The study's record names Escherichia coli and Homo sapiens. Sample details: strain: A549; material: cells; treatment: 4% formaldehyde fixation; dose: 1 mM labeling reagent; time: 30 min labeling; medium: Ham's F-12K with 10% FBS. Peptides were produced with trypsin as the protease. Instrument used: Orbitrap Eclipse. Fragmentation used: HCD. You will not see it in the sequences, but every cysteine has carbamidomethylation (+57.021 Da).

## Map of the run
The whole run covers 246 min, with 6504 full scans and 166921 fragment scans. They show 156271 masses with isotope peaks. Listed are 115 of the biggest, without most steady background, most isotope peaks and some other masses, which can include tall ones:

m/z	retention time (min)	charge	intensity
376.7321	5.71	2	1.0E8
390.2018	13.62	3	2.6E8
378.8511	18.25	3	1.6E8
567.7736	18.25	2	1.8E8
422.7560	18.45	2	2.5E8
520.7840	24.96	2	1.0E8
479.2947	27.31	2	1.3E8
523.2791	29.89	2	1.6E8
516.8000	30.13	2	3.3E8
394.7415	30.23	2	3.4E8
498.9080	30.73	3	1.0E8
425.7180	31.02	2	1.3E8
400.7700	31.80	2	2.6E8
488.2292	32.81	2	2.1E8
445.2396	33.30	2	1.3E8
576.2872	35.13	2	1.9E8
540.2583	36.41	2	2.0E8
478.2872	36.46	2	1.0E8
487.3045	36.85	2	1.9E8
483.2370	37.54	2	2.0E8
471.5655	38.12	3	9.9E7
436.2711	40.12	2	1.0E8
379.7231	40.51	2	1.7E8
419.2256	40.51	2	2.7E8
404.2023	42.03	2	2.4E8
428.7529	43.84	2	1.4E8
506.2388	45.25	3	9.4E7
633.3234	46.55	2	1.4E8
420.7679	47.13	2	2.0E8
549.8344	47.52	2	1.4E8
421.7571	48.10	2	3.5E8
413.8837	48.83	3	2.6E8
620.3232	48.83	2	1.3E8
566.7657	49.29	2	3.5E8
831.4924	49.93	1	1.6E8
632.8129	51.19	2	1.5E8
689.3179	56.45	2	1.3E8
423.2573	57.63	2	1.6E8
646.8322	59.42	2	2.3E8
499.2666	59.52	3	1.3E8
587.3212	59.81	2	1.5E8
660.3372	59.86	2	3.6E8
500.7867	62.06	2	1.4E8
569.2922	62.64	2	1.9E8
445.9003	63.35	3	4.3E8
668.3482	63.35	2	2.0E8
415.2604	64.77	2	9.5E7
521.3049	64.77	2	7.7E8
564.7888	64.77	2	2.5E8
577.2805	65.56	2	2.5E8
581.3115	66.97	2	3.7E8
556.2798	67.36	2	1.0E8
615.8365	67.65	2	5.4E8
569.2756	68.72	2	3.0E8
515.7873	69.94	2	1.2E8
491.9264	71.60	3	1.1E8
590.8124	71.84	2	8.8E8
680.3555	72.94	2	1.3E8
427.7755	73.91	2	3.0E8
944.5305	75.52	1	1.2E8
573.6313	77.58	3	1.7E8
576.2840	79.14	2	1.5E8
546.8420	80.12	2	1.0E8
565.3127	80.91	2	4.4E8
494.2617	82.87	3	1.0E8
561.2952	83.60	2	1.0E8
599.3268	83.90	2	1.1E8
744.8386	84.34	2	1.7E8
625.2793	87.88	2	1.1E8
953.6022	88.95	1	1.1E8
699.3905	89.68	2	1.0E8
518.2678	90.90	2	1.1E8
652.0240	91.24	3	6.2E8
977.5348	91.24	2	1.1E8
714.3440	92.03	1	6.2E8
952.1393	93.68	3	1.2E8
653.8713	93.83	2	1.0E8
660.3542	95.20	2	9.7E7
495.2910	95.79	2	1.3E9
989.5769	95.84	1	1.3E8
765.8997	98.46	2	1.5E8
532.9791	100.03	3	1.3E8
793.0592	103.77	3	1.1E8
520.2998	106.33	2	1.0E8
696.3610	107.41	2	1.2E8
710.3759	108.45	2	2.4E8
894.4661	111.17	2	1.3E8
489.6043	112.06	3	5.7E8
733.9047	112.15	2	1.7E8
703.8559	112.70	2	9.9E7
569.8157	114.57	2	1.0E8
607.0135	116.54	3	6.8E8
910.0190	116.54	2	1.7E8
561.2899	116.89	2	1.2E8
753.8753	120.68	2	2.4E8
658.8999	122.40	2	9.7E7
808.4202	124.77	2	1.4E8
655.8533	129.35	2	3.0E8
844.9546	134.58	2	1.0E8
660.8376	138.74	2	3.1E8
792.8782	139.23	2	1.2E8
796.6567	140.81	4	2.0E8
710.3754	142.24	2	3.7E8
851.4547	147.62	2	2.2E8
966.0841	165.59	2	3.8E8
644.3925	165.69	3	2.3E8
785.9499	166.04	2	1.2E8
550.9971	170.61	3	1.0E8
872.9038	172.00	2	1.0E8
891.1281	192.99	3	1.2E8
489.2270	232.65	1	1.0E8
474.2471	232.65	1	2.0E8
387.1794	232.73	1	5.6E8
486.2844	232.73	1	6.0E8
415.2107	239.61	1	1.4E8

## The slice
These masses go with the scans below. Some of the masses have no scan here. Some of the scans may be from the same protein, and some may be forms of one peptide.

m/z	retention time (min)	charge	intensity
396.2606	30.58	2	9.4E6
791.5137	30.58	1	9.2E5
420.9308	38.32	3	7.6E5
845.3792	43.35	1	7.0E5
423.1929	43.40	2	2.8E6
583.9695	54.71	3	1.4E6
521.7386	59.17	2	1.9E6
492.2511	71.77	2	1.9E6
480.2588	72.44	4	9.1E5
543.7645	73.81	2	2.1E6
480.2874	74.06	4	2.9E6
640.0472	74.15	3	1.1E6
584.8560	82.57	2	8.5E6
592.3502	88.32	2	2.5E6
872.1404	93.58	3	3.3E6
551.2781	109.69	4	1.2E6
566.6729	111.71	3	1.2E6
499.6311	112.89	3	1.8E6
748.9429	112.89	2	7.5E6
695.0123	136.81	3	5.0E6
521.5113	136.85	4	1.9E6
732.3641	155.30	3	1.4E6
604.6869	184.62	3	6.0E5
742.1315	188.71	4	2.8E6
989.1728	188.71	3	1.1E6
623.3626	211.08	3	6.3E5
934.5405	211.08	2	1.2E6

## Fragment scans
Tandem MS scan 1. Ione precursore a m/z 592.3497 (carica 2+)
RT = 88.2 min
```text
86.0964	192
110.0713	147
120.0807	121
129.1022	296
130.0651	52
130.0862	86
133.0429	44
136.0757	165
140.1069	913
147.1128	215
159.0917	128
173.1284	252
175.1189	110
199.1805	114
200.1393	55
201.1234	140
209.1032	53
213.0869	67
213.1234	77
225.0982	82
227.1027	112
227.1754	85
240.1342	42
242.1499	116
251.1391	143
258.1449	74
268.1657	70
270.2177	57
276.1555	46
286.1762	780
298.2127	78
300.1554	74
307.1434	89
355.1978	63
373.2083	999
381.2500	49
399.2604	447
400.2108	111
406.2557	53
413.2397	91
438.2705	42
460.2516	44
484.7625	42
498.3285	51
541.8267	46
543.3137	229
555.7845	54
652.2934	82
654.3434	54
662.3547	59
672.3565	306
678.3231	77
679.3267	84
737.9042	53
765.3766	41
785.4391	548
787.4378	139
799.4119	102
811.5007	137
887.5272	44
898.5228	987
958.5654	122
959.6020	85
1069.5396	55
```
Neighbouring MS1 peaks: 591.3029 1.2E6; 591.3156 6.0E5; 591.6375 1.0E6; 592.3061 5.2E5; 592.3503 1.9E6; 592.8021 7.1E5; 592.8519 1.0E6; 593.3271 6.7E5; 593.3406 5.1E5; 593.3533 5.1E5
Ion assignments:
m/z 147.1128: y1 +K
m/z 276.1555: y2 +E
m/z 373.2083: y3 +P
m/z 543.3137: y5 +GL
m/z 672.3565: y6 +E
m/z 785.4391: y7 +I
m/z 898.5228: y8 +L
m/z 541.8267: y9 2+ +K(+56.03)
m/z 286.1762: b2 +TK(+56.03)
m/z 399.2604: b3 +L
m/z 129.1022: y1-H2O
m/z 130.0862: y1-NH3
m/z 258.1449: y2-H2O
m/z 355.1978: y3-H2O
m/z 654.3434: y6-H2O
m/z 268.1657: b2-H2O
m/z 381.2500: b3-H2O
m/z 199.1805: int(LI-CO)
m/z 227.1027: int(PE)
m/z 227.1754: int(LI)
m/z 270.2177: int(K(+56.03)L-CO)
m/z 298.2127: int(K(+56.03)L)
m/z 300.1554: int(IEG)
m/z 413.2397: int(LIEG)
m/z 86.0964: Imm-L/I
Match: TK(+56.03)LIEGLPEK
Certainty: 90%
Protein: Large ribosomal subunit protein mL37 (MRPL37, Q9BZE1)

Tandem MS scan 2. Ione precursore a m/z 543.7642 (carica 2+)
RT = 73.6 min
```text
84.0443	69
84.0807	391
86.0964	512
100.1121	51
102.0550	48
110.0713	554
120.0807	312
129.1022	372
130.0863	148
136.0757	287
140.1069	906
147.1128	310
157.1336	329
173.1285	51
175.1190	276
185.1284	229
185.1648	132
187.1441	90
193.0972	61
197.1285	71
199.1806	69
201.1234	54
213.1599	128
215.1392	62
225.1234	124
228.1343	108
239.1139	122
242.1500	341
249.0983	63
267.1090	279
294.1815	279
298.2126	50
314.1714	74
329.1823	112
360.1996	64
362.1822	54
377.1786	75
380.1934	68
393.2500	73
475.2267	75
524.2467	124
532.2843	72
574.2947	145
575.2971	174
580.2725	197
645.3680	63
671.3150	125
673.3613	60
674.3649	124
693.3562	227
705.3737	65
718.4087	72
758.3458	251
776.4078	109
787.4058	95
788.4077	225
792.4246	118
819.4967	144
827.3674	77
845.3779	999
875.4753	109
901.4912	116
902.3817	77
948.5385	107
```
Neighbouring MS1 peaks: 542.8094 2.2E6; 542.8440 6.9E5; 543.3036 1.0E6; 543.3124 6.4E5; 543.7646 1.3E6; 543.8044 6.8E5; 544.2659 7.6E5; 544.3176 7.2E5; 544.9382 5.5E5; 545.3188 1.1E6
Ion assignments:
m/z 175.1190: y1 +R
m/z 377.1786: y3 +SD
m/z 524.2467: y4 +F
m/z 671.3150: y5 +F
m/z 758.3458: y6 +S
m/z 845.3779: y7 +S
m/z 242.1500: b2 +GK(+56.03)
m/z 329.1823: b3 +S
m/z 827.3674: y7-H2O
m/z 225.1234: b2-NH3
m/z 120.0807: Imm-F
Match: GK(+56.03)SSFFSDR
Certainty: 90%
Protein: ATP-dependent RNA helicase DDX3X (DDX3X, O00571)

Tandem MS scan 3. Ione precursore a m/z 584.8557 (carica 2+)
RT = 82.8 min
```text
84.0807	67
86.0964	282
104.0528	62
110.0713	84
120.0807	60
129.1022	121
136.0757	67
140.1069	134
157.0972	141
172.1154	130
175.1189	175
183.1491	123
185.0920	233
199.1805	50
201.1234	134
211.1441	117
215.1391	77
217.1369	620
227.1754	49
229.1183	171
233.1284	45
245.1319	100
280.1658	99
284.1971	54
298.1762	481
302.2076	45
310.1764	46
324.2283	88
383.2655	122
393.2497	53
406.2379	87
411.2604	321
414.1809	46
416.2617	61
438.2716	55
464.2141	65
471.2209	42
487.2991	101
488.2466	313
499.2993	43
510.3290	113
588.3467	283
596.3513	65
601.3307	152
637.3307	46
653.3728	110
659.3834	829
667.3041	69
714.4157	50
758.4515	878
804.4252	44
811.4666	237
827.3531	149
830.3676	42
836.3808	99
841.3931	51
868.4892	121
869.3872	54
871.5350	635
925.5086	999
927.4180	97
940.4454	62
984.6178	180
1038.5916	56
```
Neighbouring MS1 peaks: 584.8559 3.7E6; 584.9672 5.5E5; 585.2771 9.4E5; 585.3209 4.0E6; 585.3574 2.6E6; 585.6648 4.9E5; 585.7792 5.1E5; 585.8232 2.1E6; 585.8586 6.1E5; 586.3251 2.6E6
Ion assignments:
m/z 175.1189: y1 +R
m/z 416.2617: y4 +VAA
m/z 487.2991: y5 +A
m/z 588.3467: y6 +T
m/z 659.3834: y7 +A
m/z 758.4515: y8 +V
m/z 871.5350: y9 +L
m/z 984.6178: y10 +I
m/z 185.0920: b2 +SP
m/z 298.1762: b3 +I
m/z 411.2604: b4 +L
m/z 510.3290: b5 +V
m/z 280.1658: b3-H2O
m/z 393.2497: b4-H2O
m/z 157.0972: a2
m/z 383.2655: a4
m/z 183.1491: int(PI-CO)
m/z 199.1805: int(IL-CO)
m/z 211.1441: int(PI)
m/z 227.1754: int(IL)
m/z 284.1971: int(LVA)
m/z 324.2283: int(PIL)
m/z 86.0964: Imm-L/I
Match: SPILVATAVAAR
Certainty: 99%
Protein: ATP-dependent RNA helicase DDX3X (DDX3X, O00571) (or a close relative)
Likely interfering peptide: MIGGPILPSER (2+), giving b2 245.1319, y4 488.2466, y5 601.3307, y6 714.4157, y7 811.4666, y8 868.4892, y9 925.5086, y10 1038.5916

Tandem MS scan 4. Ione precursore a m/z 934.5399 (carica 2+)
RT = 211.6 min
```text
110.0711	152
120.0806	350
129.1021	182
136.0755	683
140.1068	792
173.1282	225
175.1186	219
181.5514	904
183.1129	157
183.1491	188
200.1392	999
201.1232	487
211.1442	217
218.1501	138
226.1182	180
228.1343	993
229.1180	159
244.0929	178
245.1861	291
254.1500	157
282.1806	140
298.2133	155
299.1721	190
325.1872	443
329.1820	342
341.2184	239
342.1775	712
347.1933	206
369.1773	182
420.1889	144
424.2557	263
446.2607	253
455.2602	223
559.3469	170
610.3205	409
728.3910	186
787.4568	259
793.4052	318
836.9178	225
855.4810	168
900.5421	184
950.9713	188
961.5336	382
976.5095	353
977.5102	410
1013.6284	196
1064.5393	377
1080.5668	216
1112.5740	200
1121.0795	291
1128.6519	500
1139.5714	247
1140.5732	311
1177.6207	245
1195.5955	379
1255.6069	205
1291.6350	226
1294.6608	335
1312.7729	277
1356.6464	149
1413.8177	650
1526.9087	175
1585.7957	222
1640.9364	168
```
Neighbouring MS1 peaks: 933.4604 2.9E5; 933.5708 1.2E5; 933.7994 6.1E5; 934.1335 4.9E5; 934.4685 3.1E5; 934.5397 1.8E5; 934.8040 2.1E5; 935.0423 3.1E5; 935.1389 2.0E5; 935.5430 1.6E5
Ion assignments:
m/z 218.1501: y2 +AK
m/z 347.1933: y3 +E
m/z 446.2607: y4 +V
m/z 559.3469: y5 +L
m/z 787.4568: y7 +DL
m/z 900.5421: y8 +L
m/z 1013.6284: y9 +L
m/z 1128.6519: y10 +D
m/z 1312.7729: y11 +K(+56.03)
m/z 1413.8177: y12 +T
m/z 1526.9087: y13 +I
m/z 1640.9364: y14 +N
m/z 228.1343: b2 +NI
m/z 342.1775: b3 +N
m/z 455.2602: b4 +I
m/z 129.1021: y1-H2O
m/z 201.1232: y2-NH3
m/z 329.1820: y3-H2O
m/z 200.1392: a2
m/z 341.2184: int(INI)
Match: NINITK(+56.03)DLLDLLVEAK
Certainty: 90%
Protein: ATP-dependent RNA helicase DDX3X (DDX3X, O00571)

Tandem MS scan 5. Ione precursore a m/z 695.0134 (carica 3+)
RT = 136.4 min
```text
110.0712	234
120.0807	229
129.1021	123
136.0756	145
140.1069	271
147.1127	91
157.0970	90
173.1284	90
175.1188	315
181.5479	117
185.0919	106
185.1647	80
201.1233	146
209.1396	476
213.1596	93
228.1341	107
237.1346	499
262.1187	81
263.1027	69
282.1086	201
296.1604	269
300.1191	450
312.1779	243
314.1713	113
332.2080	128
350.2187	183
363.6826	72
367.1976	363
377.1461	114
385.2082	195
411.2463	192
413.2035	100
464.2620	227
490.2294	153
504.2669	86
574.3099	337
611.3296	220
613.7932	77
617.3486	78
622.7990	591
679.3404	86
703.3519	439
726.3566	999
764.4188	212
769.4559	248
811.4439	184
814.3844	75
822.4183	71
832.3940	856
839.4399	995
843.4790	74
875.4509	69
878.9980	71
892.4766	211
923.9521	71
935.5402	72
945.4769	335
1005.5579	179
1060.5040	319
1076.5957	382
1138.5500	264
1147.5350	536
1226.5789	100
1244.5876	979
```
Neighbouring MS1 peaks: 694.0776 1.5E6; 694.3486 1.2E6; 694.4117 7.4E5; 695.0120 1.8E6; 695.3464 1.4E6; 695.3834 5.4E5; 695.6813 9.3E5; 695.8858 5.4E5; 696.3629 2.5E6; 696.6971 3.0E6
Ion assignments:
m/z 175.1188: y1 +R
m/z 312.1779: y2 +H
m/z 411.2463: y3 +V
m/z 574.3099: y4 +Y
m/z 703.3519: y5 +E
m/z 832.3940: y6 +E
m/z 945.4769: y7 +I
m/z 1060.5040: y8 +D
m/z 1147.5350: y9 +S
m/z 1244.5876: y10 +P
m/z 622.7990: y10 2+
m/z 679.3404: y11 2+ +L
m/z 923.9521: y15 2+
m/z 237.1346: b2 +HV
m/z 350.2187: b3 +I
m/z 464.2620: b4 +N
m/z 611.3296: b5 +F
m/z 726.3566: b6 +D
m/z 363.6826: b6 2+
m/z 839.4399: b7 +L
m/z 1138.5500: b10 +PSD
m/z 814.3844: y6-H2O
m/z 1226.5789: y10-H2O
m/z 613.7932: y10-H2O 2+
m/z 332.2080: b3-H2O
m/z 822.4183: b7-NH3
m/z 209.1396: a2
m/z 811.4439: a7
m/z 157.0970: int(PS-CO)
m/z 185.0919: int(PS)
m/z 185.1647: int(VI-CO)
m/z 213.1596: int(VI)
m/z 228.1341: int(IN)
m/z 262.1187: int(NF)
m/z 263.1027: int(FD)
m/z 282.1086: int(PSD-H2O)
m/z 300.1191: int(PSD)
m/z 377.1461: int(NFD)
m/z 413.2035: int(DLPS)
m/z 490.2294: int(INFD)
m/z 110.0712: Imm-H
m/z 120.0807: Imm-F
m/z 136.0756: Imm-Y
Match: HVINFDLPSDIEEYVHR
Certainty: 99%
Protein: ATP-dependent RNA helicase DDX3X (DDX3X, O00571) (or a close relative)

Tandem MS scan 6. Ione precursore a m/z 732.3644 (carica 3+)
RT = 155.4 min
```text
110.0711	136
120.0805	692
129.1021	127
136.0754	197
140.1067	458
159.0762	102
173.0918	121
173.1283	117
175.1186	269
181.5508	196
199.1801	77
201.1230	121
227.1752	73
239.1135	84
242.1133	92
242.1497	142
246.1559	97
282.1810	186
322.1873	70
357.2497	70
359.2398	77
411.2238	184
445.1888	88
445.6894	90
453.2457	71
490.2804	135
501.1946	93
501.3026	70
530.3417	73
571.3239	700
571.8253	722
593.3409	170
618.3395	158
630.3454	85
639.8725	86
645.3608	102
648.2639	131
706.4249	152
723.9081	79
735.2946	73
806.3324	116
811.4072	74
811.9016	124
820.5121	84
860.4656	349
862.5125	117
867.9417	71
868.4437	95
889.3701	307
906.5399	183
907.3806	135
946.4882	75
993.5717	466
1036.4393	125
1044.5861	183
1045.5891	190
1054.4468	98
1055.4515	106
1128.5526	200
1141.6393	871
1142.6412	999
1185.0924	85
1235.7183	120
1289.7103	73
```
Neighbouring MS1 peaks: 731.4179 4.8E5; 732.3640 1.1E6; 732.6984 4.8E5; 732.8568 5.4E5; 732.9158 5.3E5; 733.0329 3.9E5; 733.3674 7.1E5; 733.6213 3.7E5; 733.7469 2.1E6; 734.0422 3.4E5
Ion assignments:
m/z 175.1186: y1 +R
m/z 246.1559: y2 +A
m/z 359.2398: y3 +L
m/z 490.2804: y4 +M
m/z 618.3395: y5 +Q
m/z 860.4656: y7 +EI
m/z 1044.5861: y8 +K(+56.03)
m/z 1141.6393: y9 +P
m/z 571.3239: y9 2+
m/z 239.1135: b2 +HT
m/z 501.1946: b4 +MM
m/z 648.2639: b5 +F
m/z 735.2946: b6 +S
m/z 806.3324: b7 +A
m/z 907.3806: b8 +T
m/z 1054.4468: b9 +F
m/z 889.3701: b8-H2O
m/z 445.1888: b8-H2O 2+
m/z 1036.4393: b9-H2O
m/z 159.0762: int(SA)
m/z 173.0918: int(AT)
m/z 242.1497: int(IQ)
m/z 282.1810: int(PK(+56.03))
m/z 411.2238: int(PK(+56.03)E)
m/z 110.0711: Imm-H
m/z 120.0805: Imm-F
m/z 445.6894: b8-H2O 2+ isotope
m/z 571.8253: y9 2+ isotope
m/z 1045.5891: y8 isotope
m/z 1055.4515: b9 isotope
m/z 1142.6412: y9 isotope
Match: HTMMFSATFPK(+56.03)EIQMLAR
Certainty: 90%
Protein: ATP-dependent RNA helicase DDX3X (DDX3X, O00571) (or a close relative)

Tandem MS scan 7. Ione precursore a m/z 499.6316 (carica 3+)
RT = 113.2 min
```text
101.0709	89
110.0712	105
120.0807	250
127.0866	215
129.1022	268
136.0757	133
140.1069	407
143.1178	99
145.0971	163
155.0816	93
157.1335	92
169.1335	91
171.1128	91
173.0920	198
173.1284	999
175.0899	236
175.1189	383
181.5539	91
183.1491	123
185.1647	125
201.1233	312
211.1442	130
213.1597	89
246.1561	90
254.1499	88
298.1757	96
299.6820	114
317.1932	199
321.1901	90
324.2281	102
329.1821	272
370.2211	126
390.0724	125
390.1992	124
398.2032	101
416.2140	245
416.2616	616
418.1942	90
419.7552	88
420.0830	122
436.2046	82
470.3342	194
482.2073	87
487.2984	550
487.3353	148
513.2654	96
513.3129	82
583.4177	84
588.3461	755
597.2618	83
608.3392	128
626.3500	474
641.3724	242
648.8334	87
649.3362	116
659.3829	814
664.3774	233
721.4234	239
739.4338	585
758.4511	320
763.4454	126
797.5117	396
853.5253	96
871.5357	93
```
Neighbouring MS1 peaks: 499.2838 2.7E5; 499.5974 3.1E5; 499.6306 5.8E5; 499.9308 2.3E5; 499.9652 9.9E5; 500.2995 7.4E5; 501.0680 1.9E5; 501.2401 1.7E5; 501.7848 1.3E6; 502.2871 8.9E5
Relative to scan 3, this peptide measures about 328.18 Da heavier. The peaks in common include that scan's y1, y4, y5, y6, y7, y8 and y9. Shifted by that mass: scan 3's b2 to 513.2654 (b5 here), b3 to 626.3500 (b6 here), b4 to 739.4338 (b7 here).
Ion assignments:
m/z 175.1189: y1 +R
m/z 246.1561: y2 +A
m/z 317.1932: y3 +A
m/z 416.2616: y4 +V
m/z 487.2984: y5 +A
m/z 588.3461: y6 +T
m/z 659.3829: y7 +A
m/z 758.4511: y8 +V
m/z 871.5357: y9 +L
m/z 329.1821: b3 +SGK(+56.03)
m/z 416.2140: b4 +S
m/z 513.2654: b5 +P
m/z 626.3500: b6 +I
m/z 739.4338: b7 +L
m/z 370.2211: b7 2+
m/z 419.7552: b8 2+ +V
m/z 641.3724: y7-H2O
m/z 321.1901: y7-H2O 2+
m/z 853.5253: y9-H2O
m/z 398.2032: b4-H2O
m/z 608.3392: b6-H2O
m/z 721.4234: b7-H2O
m/z 143.1178: int(VA-CO)
m/z 145.0971: int(AT-CO)
m/z 155.0816: int(AT-H2O)
m/z 171.1128: int(VA)
m/z 173.0920: int(AT)
m/z 183.1491: int(PI-CO)
m/z 185.1647: int(LV-CO)
m/z 211.1442: int(PI)
m/z 213.1597: int(LV)
m/z 298.1757: int(SPI)
m/z 324.2281: int(PIL)
Match: SGK(+56.03)SPILVATAVAAR
Certainty: 65%
Protein: ATP-dependent RNA helicase DDX3X (DDX3X, O00571) (or a close relative), if the peptide is right

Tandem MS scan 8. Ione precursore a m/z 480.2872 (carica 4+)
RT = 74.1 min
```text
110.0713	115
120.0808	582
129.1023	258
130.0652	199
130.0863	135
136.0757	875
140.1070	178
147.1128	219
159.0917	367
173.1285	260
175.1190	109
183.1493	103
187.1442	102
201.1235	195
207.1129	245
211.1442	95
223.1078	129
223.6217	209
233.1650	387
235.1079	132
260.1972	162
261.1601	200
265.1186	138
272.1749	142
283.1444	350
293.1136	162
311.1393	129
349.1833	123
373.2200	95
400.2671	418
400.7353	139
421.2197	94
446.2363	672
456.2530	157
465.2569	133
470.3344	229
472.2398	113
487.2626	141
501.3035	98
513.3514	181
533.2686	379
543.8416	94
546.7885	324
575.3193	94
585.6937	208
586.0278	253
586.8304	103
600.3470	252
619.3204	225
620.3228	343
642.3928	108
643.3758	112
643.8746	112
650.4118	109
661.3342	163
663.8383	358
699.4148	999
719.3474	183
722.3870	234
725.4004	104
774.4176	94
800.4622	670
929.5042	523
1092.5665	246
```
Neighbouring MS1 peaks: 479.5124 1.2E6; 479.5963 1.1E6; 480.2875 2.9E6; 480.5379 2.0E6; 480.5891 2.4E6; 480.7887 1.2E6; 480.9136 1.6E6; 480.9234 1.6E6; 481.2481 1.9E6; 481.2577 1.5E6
Ion assignments:
m/z 147.1128: y1 +K
m/z 260.1972: y2 +I
m/z 187.1442: y3 2+ +I
m/z 470.3344: y4 +P
m/z 650.4118: y11 2+
m/z 585.6937: y15 3+
m/z 265.1186: b2 +YT
m/z 421.2197: b3 +R
m/z 619.3204: b5 +PT
m/z 129.1023: y1-H2O
m/z 130.0863: y1-NH3
m/z 543.8416: y9-NH3 2+
m/z 110.0713: Imm-H
m/z 136.0757: Imm-Y
m/z 586.0278: y15 3+ isotope
Match: YTRPTPVQK(+56.03)HAIPIIK
Certainty: 60%
Protein: ATP-dependent RNA helicase DDX3X (DDX3X, O00571) (or a close relative), if the peptide is right

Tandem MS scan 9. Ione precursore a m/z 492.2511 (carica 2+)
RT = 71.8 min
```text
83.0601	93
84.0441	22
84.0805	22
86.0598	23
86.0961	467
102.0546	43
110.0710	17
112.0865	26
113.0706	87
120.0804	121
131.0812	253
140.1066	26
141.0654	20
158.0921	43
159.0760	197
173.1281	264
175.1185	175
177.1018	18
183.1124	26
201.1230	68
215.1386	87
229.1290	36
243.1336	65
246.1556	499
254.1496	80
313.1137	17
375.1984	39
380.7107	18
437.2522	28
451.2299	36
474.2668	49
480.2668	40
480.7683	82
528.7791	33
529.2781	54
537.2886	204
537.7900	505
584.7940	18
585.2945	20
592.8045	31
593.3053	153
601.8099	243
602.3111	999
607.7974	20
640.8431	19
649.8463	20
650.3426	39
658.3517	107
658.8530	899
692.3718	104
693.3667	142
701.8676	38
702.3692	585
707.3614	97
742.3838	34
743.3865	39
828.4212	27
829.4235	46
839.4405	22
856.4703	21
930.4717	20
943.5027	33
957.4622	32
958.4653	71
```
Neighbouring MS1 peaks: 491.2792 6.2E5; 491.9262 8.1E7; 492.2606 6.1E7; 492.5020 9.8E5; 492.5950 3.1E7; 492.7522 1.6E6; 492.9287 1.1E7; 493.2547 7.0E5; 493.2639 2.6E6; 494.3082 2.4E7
Ion assignments:
m/z 175.1185: y1 +R
m/z 451.2299: y3 +FE
m/z 692.3718: y5 +GK(+56.03)
m/z 839.4405: y6 +F
m/z 158.0921: y1-NH3
m/z 84.0441: Imm-E-H2O
m/z 102.0546: Imm-E
m/z 112.0865: Imm-R-NH3
m/z 120.0804: Imm-F
Match: SGFGK(+56.03)FER
Certainty: 40%
Protein: ATP-dependent RNA helicase DDX3X (DDX3X, O00571), if the peptide is right

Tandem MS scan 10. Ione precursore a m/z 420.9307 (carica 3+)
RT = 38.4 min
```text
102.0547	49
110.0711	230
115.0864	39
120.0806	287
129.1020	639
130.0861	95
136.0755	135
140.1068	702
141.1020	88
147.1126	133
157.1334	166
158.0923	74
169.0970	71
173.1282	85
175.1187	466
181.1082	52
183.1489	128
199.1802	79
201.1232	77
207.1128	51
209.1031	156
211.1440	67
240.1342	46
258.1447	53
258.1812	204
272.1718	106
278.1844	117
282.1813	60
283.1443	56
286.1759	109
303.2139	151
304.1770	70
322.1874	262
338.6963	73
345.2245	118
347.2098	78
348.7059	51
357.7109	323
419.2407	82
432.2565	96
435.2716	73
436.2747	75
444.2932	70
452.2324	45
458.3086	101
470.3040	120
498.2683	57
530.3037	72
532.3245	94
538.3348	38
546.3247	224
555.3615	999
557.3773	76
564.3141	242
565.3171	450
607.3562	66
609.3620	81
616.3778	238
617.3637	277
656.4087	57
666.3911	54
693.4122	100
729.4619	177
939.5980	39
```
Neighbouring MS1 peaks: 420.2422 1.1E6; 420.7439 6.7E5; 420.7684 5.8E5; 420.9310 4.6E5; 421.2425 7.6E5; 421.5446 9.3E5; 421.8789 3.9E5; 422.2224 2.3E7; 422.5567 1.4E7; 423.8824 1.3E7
Ion assignments:
m/z 175.1187: y1 +R
m/z 303.2139: y2 +K
m/z 432.2565: y3 +E
m/z 616.3778: y4 +K(+56.03)
m/z 729.4619: y5 +I
m/z 939.5980: y7 +PI
m/z 470.3040: y7 2+
m/z 209.1031: b2 +HA
m/z 322.1874: b3 +I
m/z 419.2407: b4 +P
m/z 532.3245: b5 +I
m/z 158.0923: y1-NH3
m/z 304.1770: b3-H2O
m/z 181.1082: a2
m/z 282.1813: int(AIP)
m/z 102.0547: Imm-E
m/z 110.0711: Imm-H
Match: HAIPIIK(+56.03)EKR
Certainty: 90%
Protein: ATP-dependent RNA helicase DDX3X (DDX3X, O00571)

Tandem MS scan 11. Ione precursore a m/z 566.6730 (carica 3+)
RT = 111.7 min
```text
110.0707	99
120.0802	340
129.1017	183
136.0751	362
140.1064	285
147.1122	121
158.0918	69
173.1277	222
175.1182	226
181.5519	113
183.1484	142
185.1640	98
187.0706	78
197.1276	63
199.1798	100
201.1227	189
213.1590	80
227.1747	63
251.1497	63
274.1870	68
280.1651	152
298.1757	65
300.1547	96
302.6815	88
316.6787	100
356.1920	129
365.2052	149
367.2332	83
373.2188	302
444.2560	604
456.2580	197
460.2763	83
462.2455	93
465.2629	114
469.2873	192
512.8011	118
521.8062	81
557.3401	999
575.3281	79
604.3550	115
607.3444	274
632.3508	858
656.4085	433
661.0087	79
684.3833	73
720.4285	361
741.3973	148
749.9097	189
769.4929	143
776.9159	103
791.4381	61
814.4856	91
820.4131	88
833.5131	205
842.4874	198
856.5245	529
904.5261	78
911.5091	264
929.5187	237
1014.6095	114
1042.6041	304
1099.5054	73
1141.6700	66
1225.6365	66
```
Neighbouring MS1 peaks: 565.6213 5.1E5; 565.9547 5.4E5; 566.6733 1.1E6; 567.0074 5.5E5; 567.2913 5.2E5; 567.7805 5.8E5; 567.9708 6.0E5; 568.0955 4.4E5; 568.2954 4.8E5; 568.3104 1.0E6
Ion assignments:
m/z 175.1182: y1 +R
m/z 373.2188: y3 +PT
m/z 444.2560: y4 +A
m/z 557.3401: y5 +L
m/z 656.4085: y6 +V
m/z 769.4929: y7 +L
m/z 856.5245: y8 +S
m/z 469.2873: b3 +RK(+56.03)Q
m/z 632.3508: b4 +Y
m/z 316.6787: b4 2+
m/z 365.2052: b5 2+ +P
m/z 842.4874: b6 +I
m/z 929.5187: b7 +S
m/z 465.2629: b7 2+
m/z 1042.6041: b8 +L
m/z 521.8062: b8 2+
m/z 1141.6700: b9 +V
m/z 158.0918: y1-NH3
m/z 356.1920: y3-NH3
m/z 911.5091: b7-H2O
m/z 456.2580: b7-H2O 2+
m/z 512.8011: b8-H2O 2+
m/z 604.3550: a4
m/z 1014.6095: a8
m/z 173.1277: int(IS-CO)
m/z 185.1640: int(LV-CO)
m/z 201.1227: int(IS)
m/z 213.1590: int(LV)
m/z 280.1651: int(PIS-H2O)
m/z 298.1757: int(PIS)
m/z 136.0751: Imm-Y
Match: RK(+56.03)QYPISLVLAPTR
Certainty: 90%
Protein: ATP-dependent RNA helicase DDX3X (DDX3X, O00571) (or a close relative)

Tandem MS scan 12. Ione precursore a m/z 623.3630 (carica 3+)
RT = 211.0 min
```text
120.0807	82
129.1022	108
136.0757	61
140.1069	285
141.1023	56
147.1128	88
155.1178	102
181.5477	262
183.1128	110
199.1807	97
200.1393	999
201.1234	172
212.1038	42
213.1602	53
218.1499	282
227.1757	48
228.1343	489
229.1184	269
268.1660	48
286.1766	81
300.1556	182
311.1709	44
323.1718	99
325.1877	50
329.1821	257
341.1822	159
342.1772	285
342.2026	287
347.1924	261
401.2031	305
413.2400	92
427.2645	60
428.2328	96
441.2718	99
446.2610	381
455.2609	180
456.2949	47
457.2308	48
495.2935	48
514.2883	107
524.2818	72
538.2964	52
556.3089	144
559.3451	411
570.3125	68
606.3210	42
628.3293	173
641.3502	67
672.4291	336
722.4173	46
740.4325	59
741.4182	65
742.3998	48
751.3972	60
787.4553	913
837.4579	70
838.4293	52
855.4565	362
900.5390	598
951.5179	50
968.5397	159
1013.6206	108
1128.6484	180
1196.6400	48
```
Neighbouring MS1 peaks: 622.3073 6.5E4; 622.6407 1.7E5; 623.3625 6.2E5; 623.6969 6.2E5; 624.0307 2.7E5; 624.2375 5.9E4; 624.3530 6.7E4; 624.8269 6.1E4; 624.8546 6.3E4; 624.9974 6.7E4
The same neutral mass as scan 4, in a different charge state. Recurring here: scan 4's y2, y3, y4, y5, y7, y8, y9 and y10.
Ion assignments:
m/z 147.1128: y1 +K
m/z 218.1499: y2 +A
m/z 347.1924: y3 +E
m/z 446.2610: y4 +V
m/z 559.3451: y5 +L
m/z 672.4291: y6 +L
m/z 787.4553: y7 +D
m/z 900.5390: y8 +L
m/z 1013.6206: y9 +L
m/z 1128.6484: y10 +D
m/z 228.1343: b2 +NI
m/z 342.1772: b3 +N
m/z 455.2609: b4 +I
m/z 556.3089: b5 +T
m/z 740.4325: b6 +K(+56.03)
m/z 855.4565: b7 +D
m/z 428.2328: b7 2+
m/z 968.5397: b8 +L
m/z 129.1022: y1-H2O
m/z 201.1234: y2-NH3
m/z 329.1821: y3-H2O
m/z 538.2964: b5-H2O
m/z 722.4173: b6-H2O
m/z 838.4293: b7-NH3
m/z 951.5179: b8-NH3
m/z 200.1393: a2
m/z 427.2645: a4
m/z 199.1807: int(LL-CO)
m/z 213.1602: int(LV)
m/z 227.1757: int(LL)
m/z 229.1184: int(DL)
m/z 268.1660: int(TK(+56.03)-H2O)
m/z 286.1766: int(TK(+56.03))
m/z 300.1556: int(K(+56.03)D)
m/z 342.2026: int(DLL)
m/z 401.2031: int(TK(+56.03)D)
m/z 413.2400: int(K(+56.03)DL)
m/z 441.2718: int(DLLV)
m/z 457.2308: int(DLLD)
m/z 514.2883: int(ITK(+56.03)D)
Match: NINITK(+56.03)DLLDLLVEAK
Certainty: 90%
Protein: ATP-dependent RNA helicase DDX3X (DDX3X, O00571)

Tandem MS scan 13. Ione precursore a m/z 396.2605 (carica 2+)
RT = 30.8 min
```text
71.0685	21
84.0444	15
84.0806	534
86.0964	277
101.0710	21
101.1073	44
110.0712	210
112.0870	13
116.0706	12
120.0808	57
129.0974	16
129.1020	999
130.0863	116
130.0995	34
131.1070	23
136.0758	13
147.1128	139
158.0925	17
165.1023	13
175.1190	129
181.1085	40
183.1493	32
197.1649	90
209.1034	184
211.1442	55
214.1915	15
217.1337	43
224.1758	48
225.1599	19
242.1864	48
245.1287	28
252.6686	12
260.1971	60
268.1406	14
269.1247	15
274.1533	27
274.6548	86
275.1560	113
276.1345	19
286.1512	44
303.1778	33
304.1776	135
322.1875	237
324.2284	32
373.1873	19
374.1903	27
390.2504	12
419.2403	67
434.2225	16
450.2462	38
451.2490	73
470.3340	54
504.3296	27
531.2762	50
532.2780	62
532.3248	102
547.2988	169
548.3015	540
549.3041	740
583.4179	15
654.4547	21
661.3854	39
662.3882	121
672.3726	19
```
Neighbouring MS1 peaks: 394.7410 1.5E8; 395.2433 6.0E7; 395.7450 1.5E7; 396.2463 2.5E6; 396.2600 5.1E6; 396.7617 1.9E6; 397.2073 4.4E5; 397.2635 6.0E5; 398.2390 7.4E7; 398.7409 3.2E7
Against scan 10, the neutral mass is about 469.26 Da lighter. The peaks in common include scan 10's b2, b3, b4 and b5. Moved by the same mass: scan 10's y4 to 147.1128 (y1 here), y5 to 260.1971 (y2 here), y7 to 470.3340 (y4 here).
Ion assignments:
m/z 147.1128: y1 +K
m/z 260.1971: y2 +I
m/z 470.3340: y4 +PI
m/z 583.4179: y5 +I
m/z 654.4547: y6 +A
m/z 209.1034: b2 +HA
m/z 322.1875: b3 +I
m/z 419.2403: b4 +P
m/z 532.3248: b5 +I
m/z 129.1020: y1-H2O
m/z 130.0863: y1-NH3
m/z 242.1864: y2-H2O
m/z 304.1776: b3-H2O
m/z 181.1085: a2
m/z 504.3296: a5
m/z 324.2284: int(IPI)
m/z 84.0806: Imm-K-NH3
m/z 86.0964: Imm-L/I
m/z 101.1073: Imm-K
m/z 110.0712: Imm-H
Match: HAIPIIK
Certainty: 99%
Protein: ATP-dependent RNA helicase DDX3X (DDX3X, O00571) (or a close relative)

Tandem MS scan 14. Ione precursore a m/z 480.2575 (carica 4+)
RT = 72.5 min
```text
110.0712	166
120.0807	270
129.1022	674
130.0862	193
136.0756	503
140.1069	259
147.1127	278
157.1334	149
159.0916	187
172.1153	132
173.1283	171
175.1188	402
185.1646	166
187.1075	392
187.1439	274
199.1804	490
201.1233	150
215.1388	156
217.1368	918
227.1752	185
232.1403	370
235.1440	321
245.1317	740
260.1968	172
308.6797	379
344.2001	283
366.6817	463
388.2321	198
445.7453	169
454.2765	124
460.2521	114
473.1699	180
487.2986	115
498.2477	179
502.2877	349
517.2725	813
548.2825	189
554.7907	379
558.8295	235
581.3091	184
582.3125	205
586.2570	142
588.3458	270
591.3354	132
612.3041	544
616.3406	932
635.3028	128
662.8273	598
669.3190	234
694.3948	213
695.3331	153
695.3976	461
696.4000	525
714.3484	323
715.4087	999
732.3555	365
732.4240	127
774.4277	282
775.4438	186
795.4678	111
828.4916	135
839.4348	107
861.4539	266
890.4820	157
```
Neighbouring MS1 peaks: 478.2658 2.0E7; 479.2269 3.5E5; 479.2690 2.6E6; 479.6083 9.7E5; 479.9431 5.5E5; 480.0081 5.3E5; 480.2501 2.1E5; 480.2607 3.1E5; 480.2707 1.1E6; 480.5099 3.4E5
Ion assignments:
m/z 147.1127: y1 +K
m/z 260.1968: y2 +L
m/z 454.2765: y4 +GH
m/z 591.3354: y5 +H
m/z 388.2321: y6 2+ +K(+56.03)
m/z 890.4820: y7 +D
m/z 445.7453: y7 2+
m/z 502.2877: y8 2+ +L
m/z 558.8295: y9 2+ +L
m/z 669.3190: b6
m/z 129.1022: y1-H2O
m/z 130.0862: y1-NH3
m/z 187.1075: a2
m/z 110.0712: Imm-H
Match: DVKPDNMLLDK(+56.03)HGHLK with an M+2 precursor
Certainty: 75%
Protein: Rho-associated protein kinase 2 (ROCK2, O75116), if the peptide is right

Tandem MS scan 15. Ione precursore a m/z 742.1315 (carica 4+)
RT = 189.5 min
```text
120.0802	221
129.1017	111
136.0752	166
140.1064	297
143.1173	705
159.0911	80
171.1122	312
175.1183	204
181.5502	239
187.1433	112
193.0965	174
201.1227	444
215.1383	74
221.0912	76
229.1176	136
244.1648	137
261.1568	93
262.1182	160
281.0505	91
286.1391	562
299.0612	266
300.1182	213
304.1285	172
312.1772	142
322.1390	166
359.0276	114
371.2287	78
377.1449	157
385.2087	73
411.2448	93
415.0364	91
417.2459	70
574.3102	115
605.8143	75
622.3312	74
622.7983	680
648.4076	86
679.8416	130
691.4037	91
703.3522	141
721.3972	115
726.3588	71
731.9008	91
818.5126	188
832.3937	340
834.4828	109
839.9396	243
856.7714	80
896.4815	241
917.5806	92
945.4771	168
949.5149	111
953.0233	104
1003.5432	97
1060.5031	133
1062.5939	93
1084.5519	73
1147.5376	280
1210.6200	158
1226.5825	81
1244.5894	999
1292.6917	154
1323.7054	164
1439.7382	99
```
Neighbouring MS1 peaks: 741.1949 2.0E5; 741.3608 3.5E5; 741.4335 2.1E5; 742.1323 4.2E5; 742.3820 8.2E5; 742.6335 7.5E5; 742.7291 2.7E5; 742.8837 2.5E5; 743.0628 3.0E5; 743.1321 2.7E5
Compared with scan 5, this peptide measures about 882.48 Da heavier. The peaks in common include scan 5's y4, y5, y6, y7, y8, y9, y10 and y10 2+.
Ion assignments:
m/z 175.1183: y1 +R
m/z 312.1772: y2 +H
m/z 411.2448: y3 +V
m/z 574.3102: y4 +Y
m/z 703.3522: y5 +E
m/z 832.3937: y6 +E
m/z 945.4771: y7 +I
m/z 1060.5031: y8 +D
m/z 1147.5376: y9 +S
m/z 1244.5894: y10 +P
m/z 622.7983: y10 2+
m/z 171.1122: b2 +GL
m/z 286.1391: b3 +D
m/z 1226.5825: y10-H2O
m/z 143.1173: a2
m/z 201.1227: int(IS)
m/z 229.1176: int(LD)
m/z 262.1182: int(NF)
m/z 300.1182: int(PSD)
m/z 377.1449: int(NFD)
m/z 120.0802: Imm-F
m/z 136.0752: Imm-Y
Match: GLDISNVK(+56.03)HVINFDLPSDIEEYVHR
Certainty: 85%
Protein: ATP-dependent RNA helicase DDX3X (DDX3X, O00571)

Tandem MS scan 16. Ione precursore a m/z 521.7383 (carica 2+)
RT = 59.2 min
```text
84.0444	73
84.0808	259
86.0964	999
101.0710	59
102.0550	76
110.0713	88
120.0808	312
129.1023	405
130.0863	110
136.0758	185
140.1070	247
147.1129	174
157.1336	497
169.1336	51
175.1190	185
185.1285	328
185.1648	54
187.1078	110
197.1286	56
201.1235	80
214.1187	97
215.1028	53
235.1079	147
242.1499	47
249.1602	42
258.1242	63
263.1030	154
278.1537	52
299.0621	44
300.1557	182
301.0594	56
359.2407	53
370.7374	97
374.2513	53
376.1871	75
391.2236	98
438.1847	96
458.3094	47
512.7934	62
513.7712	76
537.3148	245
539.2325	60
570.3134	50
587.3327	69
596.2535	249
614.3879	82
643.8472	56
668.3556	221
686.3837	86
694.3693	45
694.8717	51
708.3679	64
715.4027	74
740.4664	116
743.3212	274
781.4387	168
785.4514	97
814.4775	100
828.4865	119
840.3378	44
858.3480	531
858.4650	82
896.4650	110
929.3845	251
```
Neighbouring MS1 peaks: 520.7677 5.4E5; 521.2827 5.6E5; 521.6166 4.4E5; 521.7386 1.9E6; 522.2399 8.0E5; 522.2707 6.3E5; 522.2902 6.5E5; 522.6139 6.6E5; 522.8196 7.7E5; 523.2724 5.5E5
Ion assignments:
m/z 147.1129: y1 +K
m/z 278.1537: y2 +M
m/z 438.1847: y3 +C
m/z 539.2325: y4 +T
m/z 596.2535: y5 +G
m/z 743.3212: y6 +F
m/z 858.3480: y7 +D
m/z 929.3845: y8 +A
m/z 185.1285: b2 +LA
m/z 300.1557: b3 +D
m/z 129.1023: y1-H2O
m/z 130.0863: y1-NH3
m/z 840.3378: y7-H2O
m/z 157.1336: a2
m/z 235.1079: int(DF-CO)
m/z 263.1030: int(DF)
m/z 84.0808: Imm-K-NH3
m/z 86.0964: Imm-L/I
m/z 120.0808: Imm-F
Match: LADFGTCMK
Certainty: 99%
Protein: Rho-associated protein kinase 2 (ROCK2, O75116) (or a close relative)

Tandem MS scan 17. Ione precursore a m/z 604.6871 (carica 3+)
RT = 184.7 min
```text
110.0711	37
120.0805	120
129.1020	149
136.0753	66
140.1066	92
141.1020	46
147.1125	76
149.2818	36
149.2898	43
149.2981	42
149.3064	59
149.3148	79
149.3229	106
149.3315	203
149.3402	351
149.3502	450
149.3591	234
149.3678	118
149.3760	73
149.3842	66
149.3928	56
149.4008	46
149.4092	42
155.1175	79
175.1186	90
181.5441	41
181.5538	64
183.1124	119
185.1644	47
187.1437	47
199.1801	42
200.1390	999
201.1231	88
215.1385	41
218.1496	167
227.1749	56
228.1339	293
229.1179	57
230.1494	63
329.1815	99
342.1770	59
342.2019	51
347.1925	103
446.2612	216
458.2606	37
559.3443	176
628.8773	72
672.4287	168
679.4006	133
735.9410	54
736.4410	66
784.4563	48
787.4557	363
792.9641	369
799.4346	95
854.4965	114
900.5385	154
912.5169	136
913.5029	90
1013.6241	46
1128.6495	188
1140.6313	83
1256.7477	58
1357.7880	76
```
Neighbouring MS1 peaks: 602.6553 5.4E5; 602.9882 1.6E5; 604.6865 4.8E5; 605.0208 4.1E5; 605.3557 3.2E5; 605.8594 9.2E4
Against scan 4, the neutral mass is about 56.03 Da lighter. Shared peaks include that scan's y2, y3, y4, y5, y7, y8, y9 and y10. Moved by the same mass: scan 4's y11 to 1256.7477, y12 to 1357.7880.
Ion assignments:
m/z 147.1125: y1 +K
m/z 218.1496: y2 +A
m/z 347.1925: y3 +E
m/z 446.2612: y4 +V
m/z 559.3443: y5 +L
m/z 672.4287: y6 +L
m/z 787.4557: y7 +D
m/z 900.5385: y8 +L
m/z 1013.6241: y9 +L
m/z 1128.6495: y10 +D
m/z 1256.7477: y11 +K
m/z 628.8773: y11 2+
m/z 1357.7880: y12 +T
m/z 679.4006: y12 2+
m/z 735.9410: y13 2+ +I
m/z 792.9641: y14 2+ +N
m/z 228.1339: b2 +NI
m/z 342.1770: b3 +N
m/z 799.4346: b7
m/z 912.5169: b8 +L
m/z 1140.6313: b10 +LD
m/z 129.1020: y1-H2O
m/z 201.1231: y2-NH3
m/z 329.1815: y3-H2O
m/z 784.4563: y14-NH3 2+
m/z 200.1390: a2
m/z 187.1437: int(IT-CO)
m/z 199.1801: int(LL-CO)
m/z 215.1385: int(IT)
m/z 227.1749: int(LL)
m/z 229.1179: int(DL)
m/z 230.1494: int(TK)
m/z 342.2019: int(DLL)
m/z 458.2606: int(ITKD)
m/z 736.4410: y13 2+ isotope
Match: NINITKDLLDLLVEAK
Certainty: 99%
Protein: ATP-dependent RNA helicase DDX3X (DDX3X, O00571)

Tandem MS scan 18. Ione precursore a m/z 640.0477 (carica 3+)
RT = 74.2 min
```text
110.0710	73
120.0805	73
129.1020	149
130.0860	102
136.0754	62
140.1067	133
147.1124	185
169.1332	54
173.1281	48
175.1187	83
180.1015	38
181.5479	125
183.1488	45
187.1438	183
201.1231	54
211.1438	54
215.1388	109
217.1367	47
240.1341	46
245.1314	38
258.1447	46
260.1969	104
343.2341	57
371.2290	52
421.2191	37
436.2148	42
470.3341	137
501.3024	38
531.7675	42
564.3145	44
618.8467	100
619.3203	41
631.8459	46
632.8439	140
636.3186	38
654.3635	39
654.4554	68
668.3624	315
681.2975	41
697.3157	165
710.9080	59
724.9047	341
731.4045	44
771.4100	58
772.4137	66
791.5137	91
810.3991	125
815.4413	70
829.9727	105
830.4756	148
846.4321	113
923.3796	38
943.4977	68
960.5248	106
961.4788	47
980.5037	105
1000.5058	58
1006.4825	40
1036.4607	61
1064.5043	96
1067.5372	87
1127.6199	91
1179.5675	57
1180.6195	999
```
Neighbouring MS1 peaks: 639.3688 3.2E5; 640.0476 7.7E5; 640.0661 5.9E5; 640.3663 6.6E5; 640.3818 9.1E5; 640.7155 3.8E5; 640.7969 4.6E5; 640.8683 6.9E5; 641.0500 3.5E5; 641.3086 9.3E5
Against scan 13, the neutral mass is about 1126.61 Da heavier. Recurring here: that scan's y1, y2, y4 and y6.
Ion assignments:
m/z 147.1124: y1 +K
m/z 260.1969: y2 +I
m/z 187.1438: y3 2+ +I
m/z 470.3341: y4 +P
m/z 654.4554: y6 +AI
m/z 791.5137: y7 +H
m/z 421.2191: b3 +YTR
m/z 619.3203: b5 +PT
m/z 815.4413: b7 +PV
m/z 943.4977: b8 +Q
m/z 1127.6199: b9 +K(+56.03)
m/z 564.3145: b9 2+
m/z 632.8439: b10 2+ +H
m/z 668.3624: b11 2+ +A
m/z 724.9047: b12 2+ +I
m/z 829.9727: b14 2+ +PI
m/z 129.1020: y1-H2O
m/z 130.0860: y1-NH3
m/z 110.0710: Imm-H
m/z 136.0754: Imm-Y
m/z 830.4756: b14 2+ isotope
Match: YTRPTPVQK(+56.03)HAIPIIK
Certainty: 90%
Protein: ATP-dependent RNA helicase DDX3X (DDX3X, O00571) (or a close relative)

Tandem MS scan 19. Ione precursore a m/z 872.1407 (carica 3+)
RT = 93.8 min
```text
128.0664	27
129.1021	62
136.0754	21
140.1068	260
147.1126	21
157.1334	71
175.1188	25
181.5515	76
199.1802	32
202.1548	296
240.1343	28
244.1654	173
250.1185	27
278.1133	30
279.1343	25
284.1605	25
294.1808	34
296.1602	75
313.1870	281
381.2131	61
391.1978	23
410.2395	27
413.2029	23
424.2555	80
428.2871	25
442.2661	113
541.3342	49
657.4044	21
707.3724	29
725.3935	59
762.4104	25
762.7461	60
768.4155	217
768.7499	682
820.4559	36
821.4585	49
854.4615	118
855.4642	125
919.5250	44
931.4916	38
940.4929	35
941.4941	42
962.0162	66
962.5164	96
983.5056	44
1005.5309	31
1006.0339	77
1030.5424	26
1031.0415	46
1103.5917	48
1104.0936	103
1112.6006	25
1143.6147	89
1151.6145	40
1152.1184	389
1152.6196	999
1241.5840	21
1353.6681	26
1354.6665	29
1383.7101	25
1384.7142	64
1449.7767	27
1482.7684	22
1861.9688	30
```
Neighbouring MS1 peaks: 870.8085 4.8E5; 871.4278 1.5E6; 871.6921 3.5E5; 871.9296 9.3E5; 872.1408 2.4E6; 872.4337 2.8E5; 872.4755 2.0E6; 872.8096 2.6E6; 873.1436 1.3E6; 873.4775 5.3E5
Ion assignments:
m/z 147.1126: y1 +K
m/z 1861.9688: y16
m/z 931.4916: y16 2+
m/z 129.1021: y1-H2O
m/z 541.3342: y5-NH3
m/z 284.1605: b3-H2O
m/z 381.2131: b4-H2O
Match: LSTPIAGLDNINVFLKACEQIGLK
Certainty: 25%

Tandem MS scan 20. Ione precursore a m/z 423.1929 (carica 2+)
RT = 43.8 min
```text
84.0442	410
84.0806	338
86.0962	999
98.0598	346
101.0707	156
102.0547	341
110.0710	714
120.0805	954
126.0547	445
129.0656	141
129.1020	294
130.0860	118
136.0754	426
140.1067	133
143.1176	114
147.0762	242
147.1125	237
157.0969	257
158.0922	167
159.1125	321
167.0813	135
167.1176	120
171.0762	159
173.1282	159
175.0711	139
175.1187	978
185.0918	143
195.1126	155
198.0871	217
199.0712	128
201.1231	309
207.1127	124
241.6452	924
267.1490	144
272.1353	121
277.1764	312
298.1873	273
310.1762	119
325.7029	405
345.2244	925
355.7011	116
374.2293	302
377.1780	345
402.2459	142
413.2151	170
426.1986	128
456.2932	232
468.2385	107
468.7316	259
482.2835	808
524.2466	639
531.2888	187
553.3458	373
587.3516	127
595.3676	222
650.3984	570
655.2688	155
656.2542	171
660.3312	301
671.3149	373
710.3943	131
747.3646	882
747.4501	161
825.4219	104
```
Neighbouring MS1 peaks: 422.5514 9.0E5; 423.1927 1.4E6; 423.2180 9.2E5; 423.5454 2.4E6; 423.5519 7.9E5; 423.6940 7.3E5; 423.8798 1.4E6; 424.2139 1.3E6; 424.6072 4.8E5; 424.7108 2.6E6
Compared with scan 2, this peptide measures about 241.14 Da lighter. Shared peaks include scan 2's y1, y3, y4 and y5.
Ion assignments:
m/z 175.1187: y1 +R
m/z 377.1780: y3 +SD
m/z 524.2466: y4 +F
m/z 671.3149: y5 +F
m/z 175.0711: b2 +SS
m/z 158.0922: y1-NH3
m/z 272.1353: y2-H2O
m/z 147.0762: a2
m/z 120.0805: Imm-F
Match: SSFFSDR
Certainty: 95%
Protein: ATP-dependent RNA helicase DDX3X (DDX3X, O00571)

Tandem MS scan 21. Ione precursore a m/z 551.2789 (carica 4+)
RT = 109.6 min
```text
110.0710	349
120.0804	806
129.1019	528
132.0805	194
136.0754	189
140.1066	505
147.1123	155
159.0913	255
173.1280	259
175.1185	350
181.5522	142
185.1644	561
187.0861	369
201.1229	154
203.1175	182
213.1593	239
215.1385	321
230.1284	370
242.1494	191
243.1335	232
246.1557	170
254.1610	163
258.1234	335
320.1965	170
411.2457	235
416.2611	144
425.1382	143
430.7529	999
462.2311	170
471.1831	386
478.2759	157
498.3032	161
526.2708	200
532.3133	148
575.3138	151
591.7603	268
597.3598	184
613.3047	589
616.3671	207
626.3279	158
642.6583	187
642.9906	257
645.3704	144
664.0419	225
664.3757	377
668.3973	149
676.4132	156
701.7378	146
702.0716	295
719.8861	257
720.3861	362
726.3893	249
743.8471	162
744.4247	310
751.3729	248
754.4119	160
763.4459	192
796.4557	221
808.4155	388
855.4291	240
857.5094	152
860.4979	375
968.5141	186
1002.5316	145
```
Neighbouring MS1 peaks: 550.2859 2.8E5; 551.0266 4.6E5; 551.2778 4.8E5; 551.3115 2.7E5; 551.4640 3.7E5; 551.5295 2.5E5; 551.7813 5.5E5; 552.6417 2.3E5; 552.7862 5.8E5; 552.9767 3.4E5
Ion assignments:
m/z 175.1185: y1 +R
m/z 411.2457: y3 +VH
m/z 526.2708: y4 +D
m/z 613.3047: y5 +S
m/z 726.3893: y6 +L
m/z 855.4291: y7 +E
m/z 968.5141: y8 +L
m/z 626.3279: y10 2+ +PW
m/z 258.1234: b2 +AW
m/z 230.1284: a2
m/z 110.0710: Imm-H
m/z 159.0913: Imm-W
Match: AWQEK(+56.03)NHPWLELSDVHR with an M+1 precursor
Certainty: 90%
Protein: Polymerase delta-interacting protein 2 (POLDIP2, Q9Y2S7)

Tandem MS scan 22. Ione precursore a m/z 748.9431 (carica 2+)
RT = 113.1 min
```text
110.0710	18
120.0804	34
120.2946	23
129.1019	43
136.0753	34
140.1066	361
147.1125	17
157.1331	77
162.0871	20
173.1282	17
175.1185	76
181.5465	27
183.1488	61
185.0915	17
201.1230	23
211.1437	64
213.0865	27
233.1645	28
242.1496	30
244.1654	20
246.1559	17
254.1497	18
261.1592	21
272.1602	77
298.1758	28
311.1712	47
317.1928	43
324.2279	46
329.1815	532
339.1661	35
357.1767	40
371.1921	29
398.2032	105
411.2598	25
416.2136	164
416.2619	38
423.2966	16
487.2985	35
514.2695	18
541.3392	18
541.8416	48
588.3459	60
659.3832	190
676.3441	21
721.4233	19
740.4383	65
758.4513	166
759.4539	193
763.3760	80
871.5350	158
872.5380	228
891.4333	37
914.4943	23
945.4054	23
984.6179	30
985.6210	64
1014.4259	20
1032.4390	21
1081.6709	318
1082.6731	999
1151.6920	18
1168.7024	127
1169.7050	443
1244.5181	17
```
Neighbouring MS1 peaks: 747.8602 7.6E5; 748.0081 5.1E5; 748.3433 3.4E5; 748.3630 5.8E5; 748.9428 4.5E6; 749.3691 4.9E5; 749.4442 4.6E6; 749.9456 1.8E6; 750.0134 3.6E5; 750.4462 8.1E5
Compared with scan 3, the neutral mass is about 328.17 Da heavier. Shared peaks include that scan's y1, y4, y5, y6, y7, y8, y9 and y10.
Ion assignments:
m/z 175.1185: y1 +R
m/z 246.1559: y2 +A
m/z 317.1928: y3 +A
m/z 416.2619: y4 +V
m/z 487.2985: y5 +A
m/z 588.3459: y6 +T
m/z 659.3832: y7 +A
m/z 758.4513: y8 +V
m/z 871.5350: y9 +L
m/z 984.6179: y10 +I
m/z 1081.6709: y11 +P
m/z 541.3392: y11 2+
m/z 1168.7024: y12 +S
m/z 329.1815: b3 +SGK(+56.03)
m/z 416.2136: b4 +S
m/z 311.1712: b3-H2O
m/z 398.2032: b4-H2O
m/z 721.4233: b7-H2O
m/z 242.1496: int(AVA)
m/z 254.1497: int(VAT-H2O)
m/z 272.1602: int(VAT)
m/z 298.1758: int(SPI)
m/z 324.2279: int(PIL)
m/z 411.2598: int(SPIL)
m/z 423.2966: int(PILV)
Match: SGK(+56.03)SPILVATAVAAR
Certainty: 90%
Protein: ATP-dependent RNA helicase DDX3X (DDX3X, O00571) (or a close relative)

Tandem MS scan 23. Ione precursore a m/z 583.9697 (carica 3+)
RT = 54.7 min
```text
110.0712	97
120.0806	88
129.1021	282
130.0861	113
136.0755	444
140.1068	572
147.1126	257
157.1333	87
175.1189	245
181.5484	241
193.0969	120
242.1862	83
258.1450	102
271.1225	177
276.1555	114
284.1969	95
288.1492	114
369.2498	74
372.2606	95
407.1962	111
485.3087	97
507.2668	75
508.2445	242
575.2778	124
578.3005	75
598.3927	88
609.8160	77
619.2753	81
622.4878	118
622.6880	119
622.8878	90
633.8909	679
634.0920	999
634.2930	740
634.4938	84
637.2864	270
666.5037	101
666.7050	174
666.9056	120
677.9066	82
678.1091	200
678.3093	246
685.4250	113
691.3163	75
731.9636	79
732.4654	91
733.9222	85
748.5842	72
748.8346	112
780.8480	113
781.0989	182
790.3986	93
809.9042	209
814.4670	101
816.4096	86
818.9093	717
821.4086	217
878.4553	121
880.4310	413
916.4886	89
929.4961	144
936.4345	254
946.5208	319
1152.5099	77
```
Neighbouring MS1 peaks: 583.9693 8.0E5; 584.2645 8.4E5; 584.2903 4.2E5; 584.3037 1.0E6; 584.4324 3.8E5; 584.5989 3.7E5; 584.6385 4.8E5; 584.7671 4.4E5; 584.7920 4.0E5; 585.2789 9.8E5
Ion assignments:
m/z 175.1189: y1 +R
m/z 508.2445: y4 +MMA
m/z 637.2864: y5 +E
m/z 821.4086: y6 +K(+56.03)
m/z 818.9093: y12 2+
m/z 816.4096: b6
m/z 929.4961: b7 +I
m/z 619.2753: y5-H2O
m/z 916.4886: y7-H2O
m/z 809.9042: y12-H2O 2+
m/z 578.3005: p-NH3 3+
Match: IM(+15.99)K(+56.03)ELEIK(+56.03)EMMAR
Certainty: 70%
Protein: Rho-associated protein kinase 2 (ROCK2, O75116), if the peptide is right

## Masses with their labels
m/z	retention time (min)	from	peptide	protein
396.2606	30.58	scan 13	HAIPIIK	DDX3X (or a close relative)
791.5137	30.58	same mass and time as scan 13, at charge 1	HAIPIIK	DDX3X (or a close relative)
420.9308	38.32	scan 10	HAIPIIK(+56.03)EKR	DDX3X
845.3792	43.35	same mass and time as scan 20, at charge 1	SSFFSDR	DDX3X
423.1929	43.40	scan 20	SSFFSDR	DDX3X
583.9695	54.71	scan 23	IM(+15.99)K(+56.03)ELEIK(+56.03)EMMAR (uncertain)	ROCK2, if the peptide is right
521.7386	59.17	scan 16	LADFGTCMK	ROCK2 (or a close relative)
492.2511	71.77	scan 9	SGFGK(+56.03)FER (only a guess)	DDX3X, if the peptide is right
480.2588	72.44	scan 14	DVKPDNMLLDK(+56.03)HGHLK with an M+2 precursor (uncertain)	ROCK2, if the peptide is right
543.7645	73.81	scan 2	GK(+56.03)SSFFSDR	DDX3X
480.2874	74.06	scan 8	YTRPTPVQK(+56.03)HAIPIIK (uncertain)	DDX3X (or a close relative), if the peptide is right
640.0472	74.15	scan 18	YTRPTPVQK(+56.03)HAIPIIK	DDX3X (or a close relative)
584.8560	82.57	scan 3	SPILVATAVAAR	DDX3X (or a close relative)
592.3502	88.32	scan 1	TK(+56.03)LIEGLPEK	MRPL37
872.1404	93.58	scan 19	LSTPIAGLDNINVFLKACEQIGLK (only a guess)	-
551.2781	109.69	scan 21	AWQEK(+56.03)NHPWLELSDVHR with an M+1 precursor	POLDIP2
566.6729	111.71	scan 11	RK(+56.03)QYPISLVLAPTR	DDX3X (or a close relative)
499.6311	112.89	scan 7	SGK(+56.03)SPILVATAVAAR (uncertain)	DDX3X (or a close relative), if the peptide is right
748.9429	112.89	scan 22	SGK(+56.03)SPILVATAVAAR	DDX3X (or a close relative)
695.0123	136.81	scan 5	HVINFDLPSDIEEYVHR	DDX3X (or a close relative)
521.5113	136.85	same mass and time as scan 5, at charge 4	HVINFDLPSDIEEYVHR	DDX3X (or a close relative)
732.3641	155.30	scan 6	HTMMFSATFPK(+56.03)EIQMLAR	DDX3X (or a close relative)
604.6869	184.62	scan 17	NINITKDLLDLLVEAK	DDX3X
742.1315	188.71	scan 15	GLDISNVK(+56.03)HVINFDLPSDIEEYVHR	DDX3X
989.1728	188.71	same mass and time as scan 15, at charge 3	GLDISNVK(+56.03)HVINFDLPSDIEEYVHR	DDX3X
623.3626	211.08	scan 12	NINITK(+56.03)DLLDLLVEAK	DDX3X
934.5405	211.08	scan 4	NINITK(+56.03)DLLDLLVEAK	DDX3X

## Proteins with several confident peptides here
- Scans 2, 3, 4, 5, 6, 10, 11, 12, 13, 15, 17, 18, 20 and 22: 12 peptides of ATP-dependent RNA helicase DDX3X (DDX3X, O00571). These scans cover residues 80-88, 200-218, 263-276, 377-394, 489-528 and 549-564 of its 662 residues. 7 of the peptides could also come from a close relative. Scans 7, 8 and 9 may belong here too.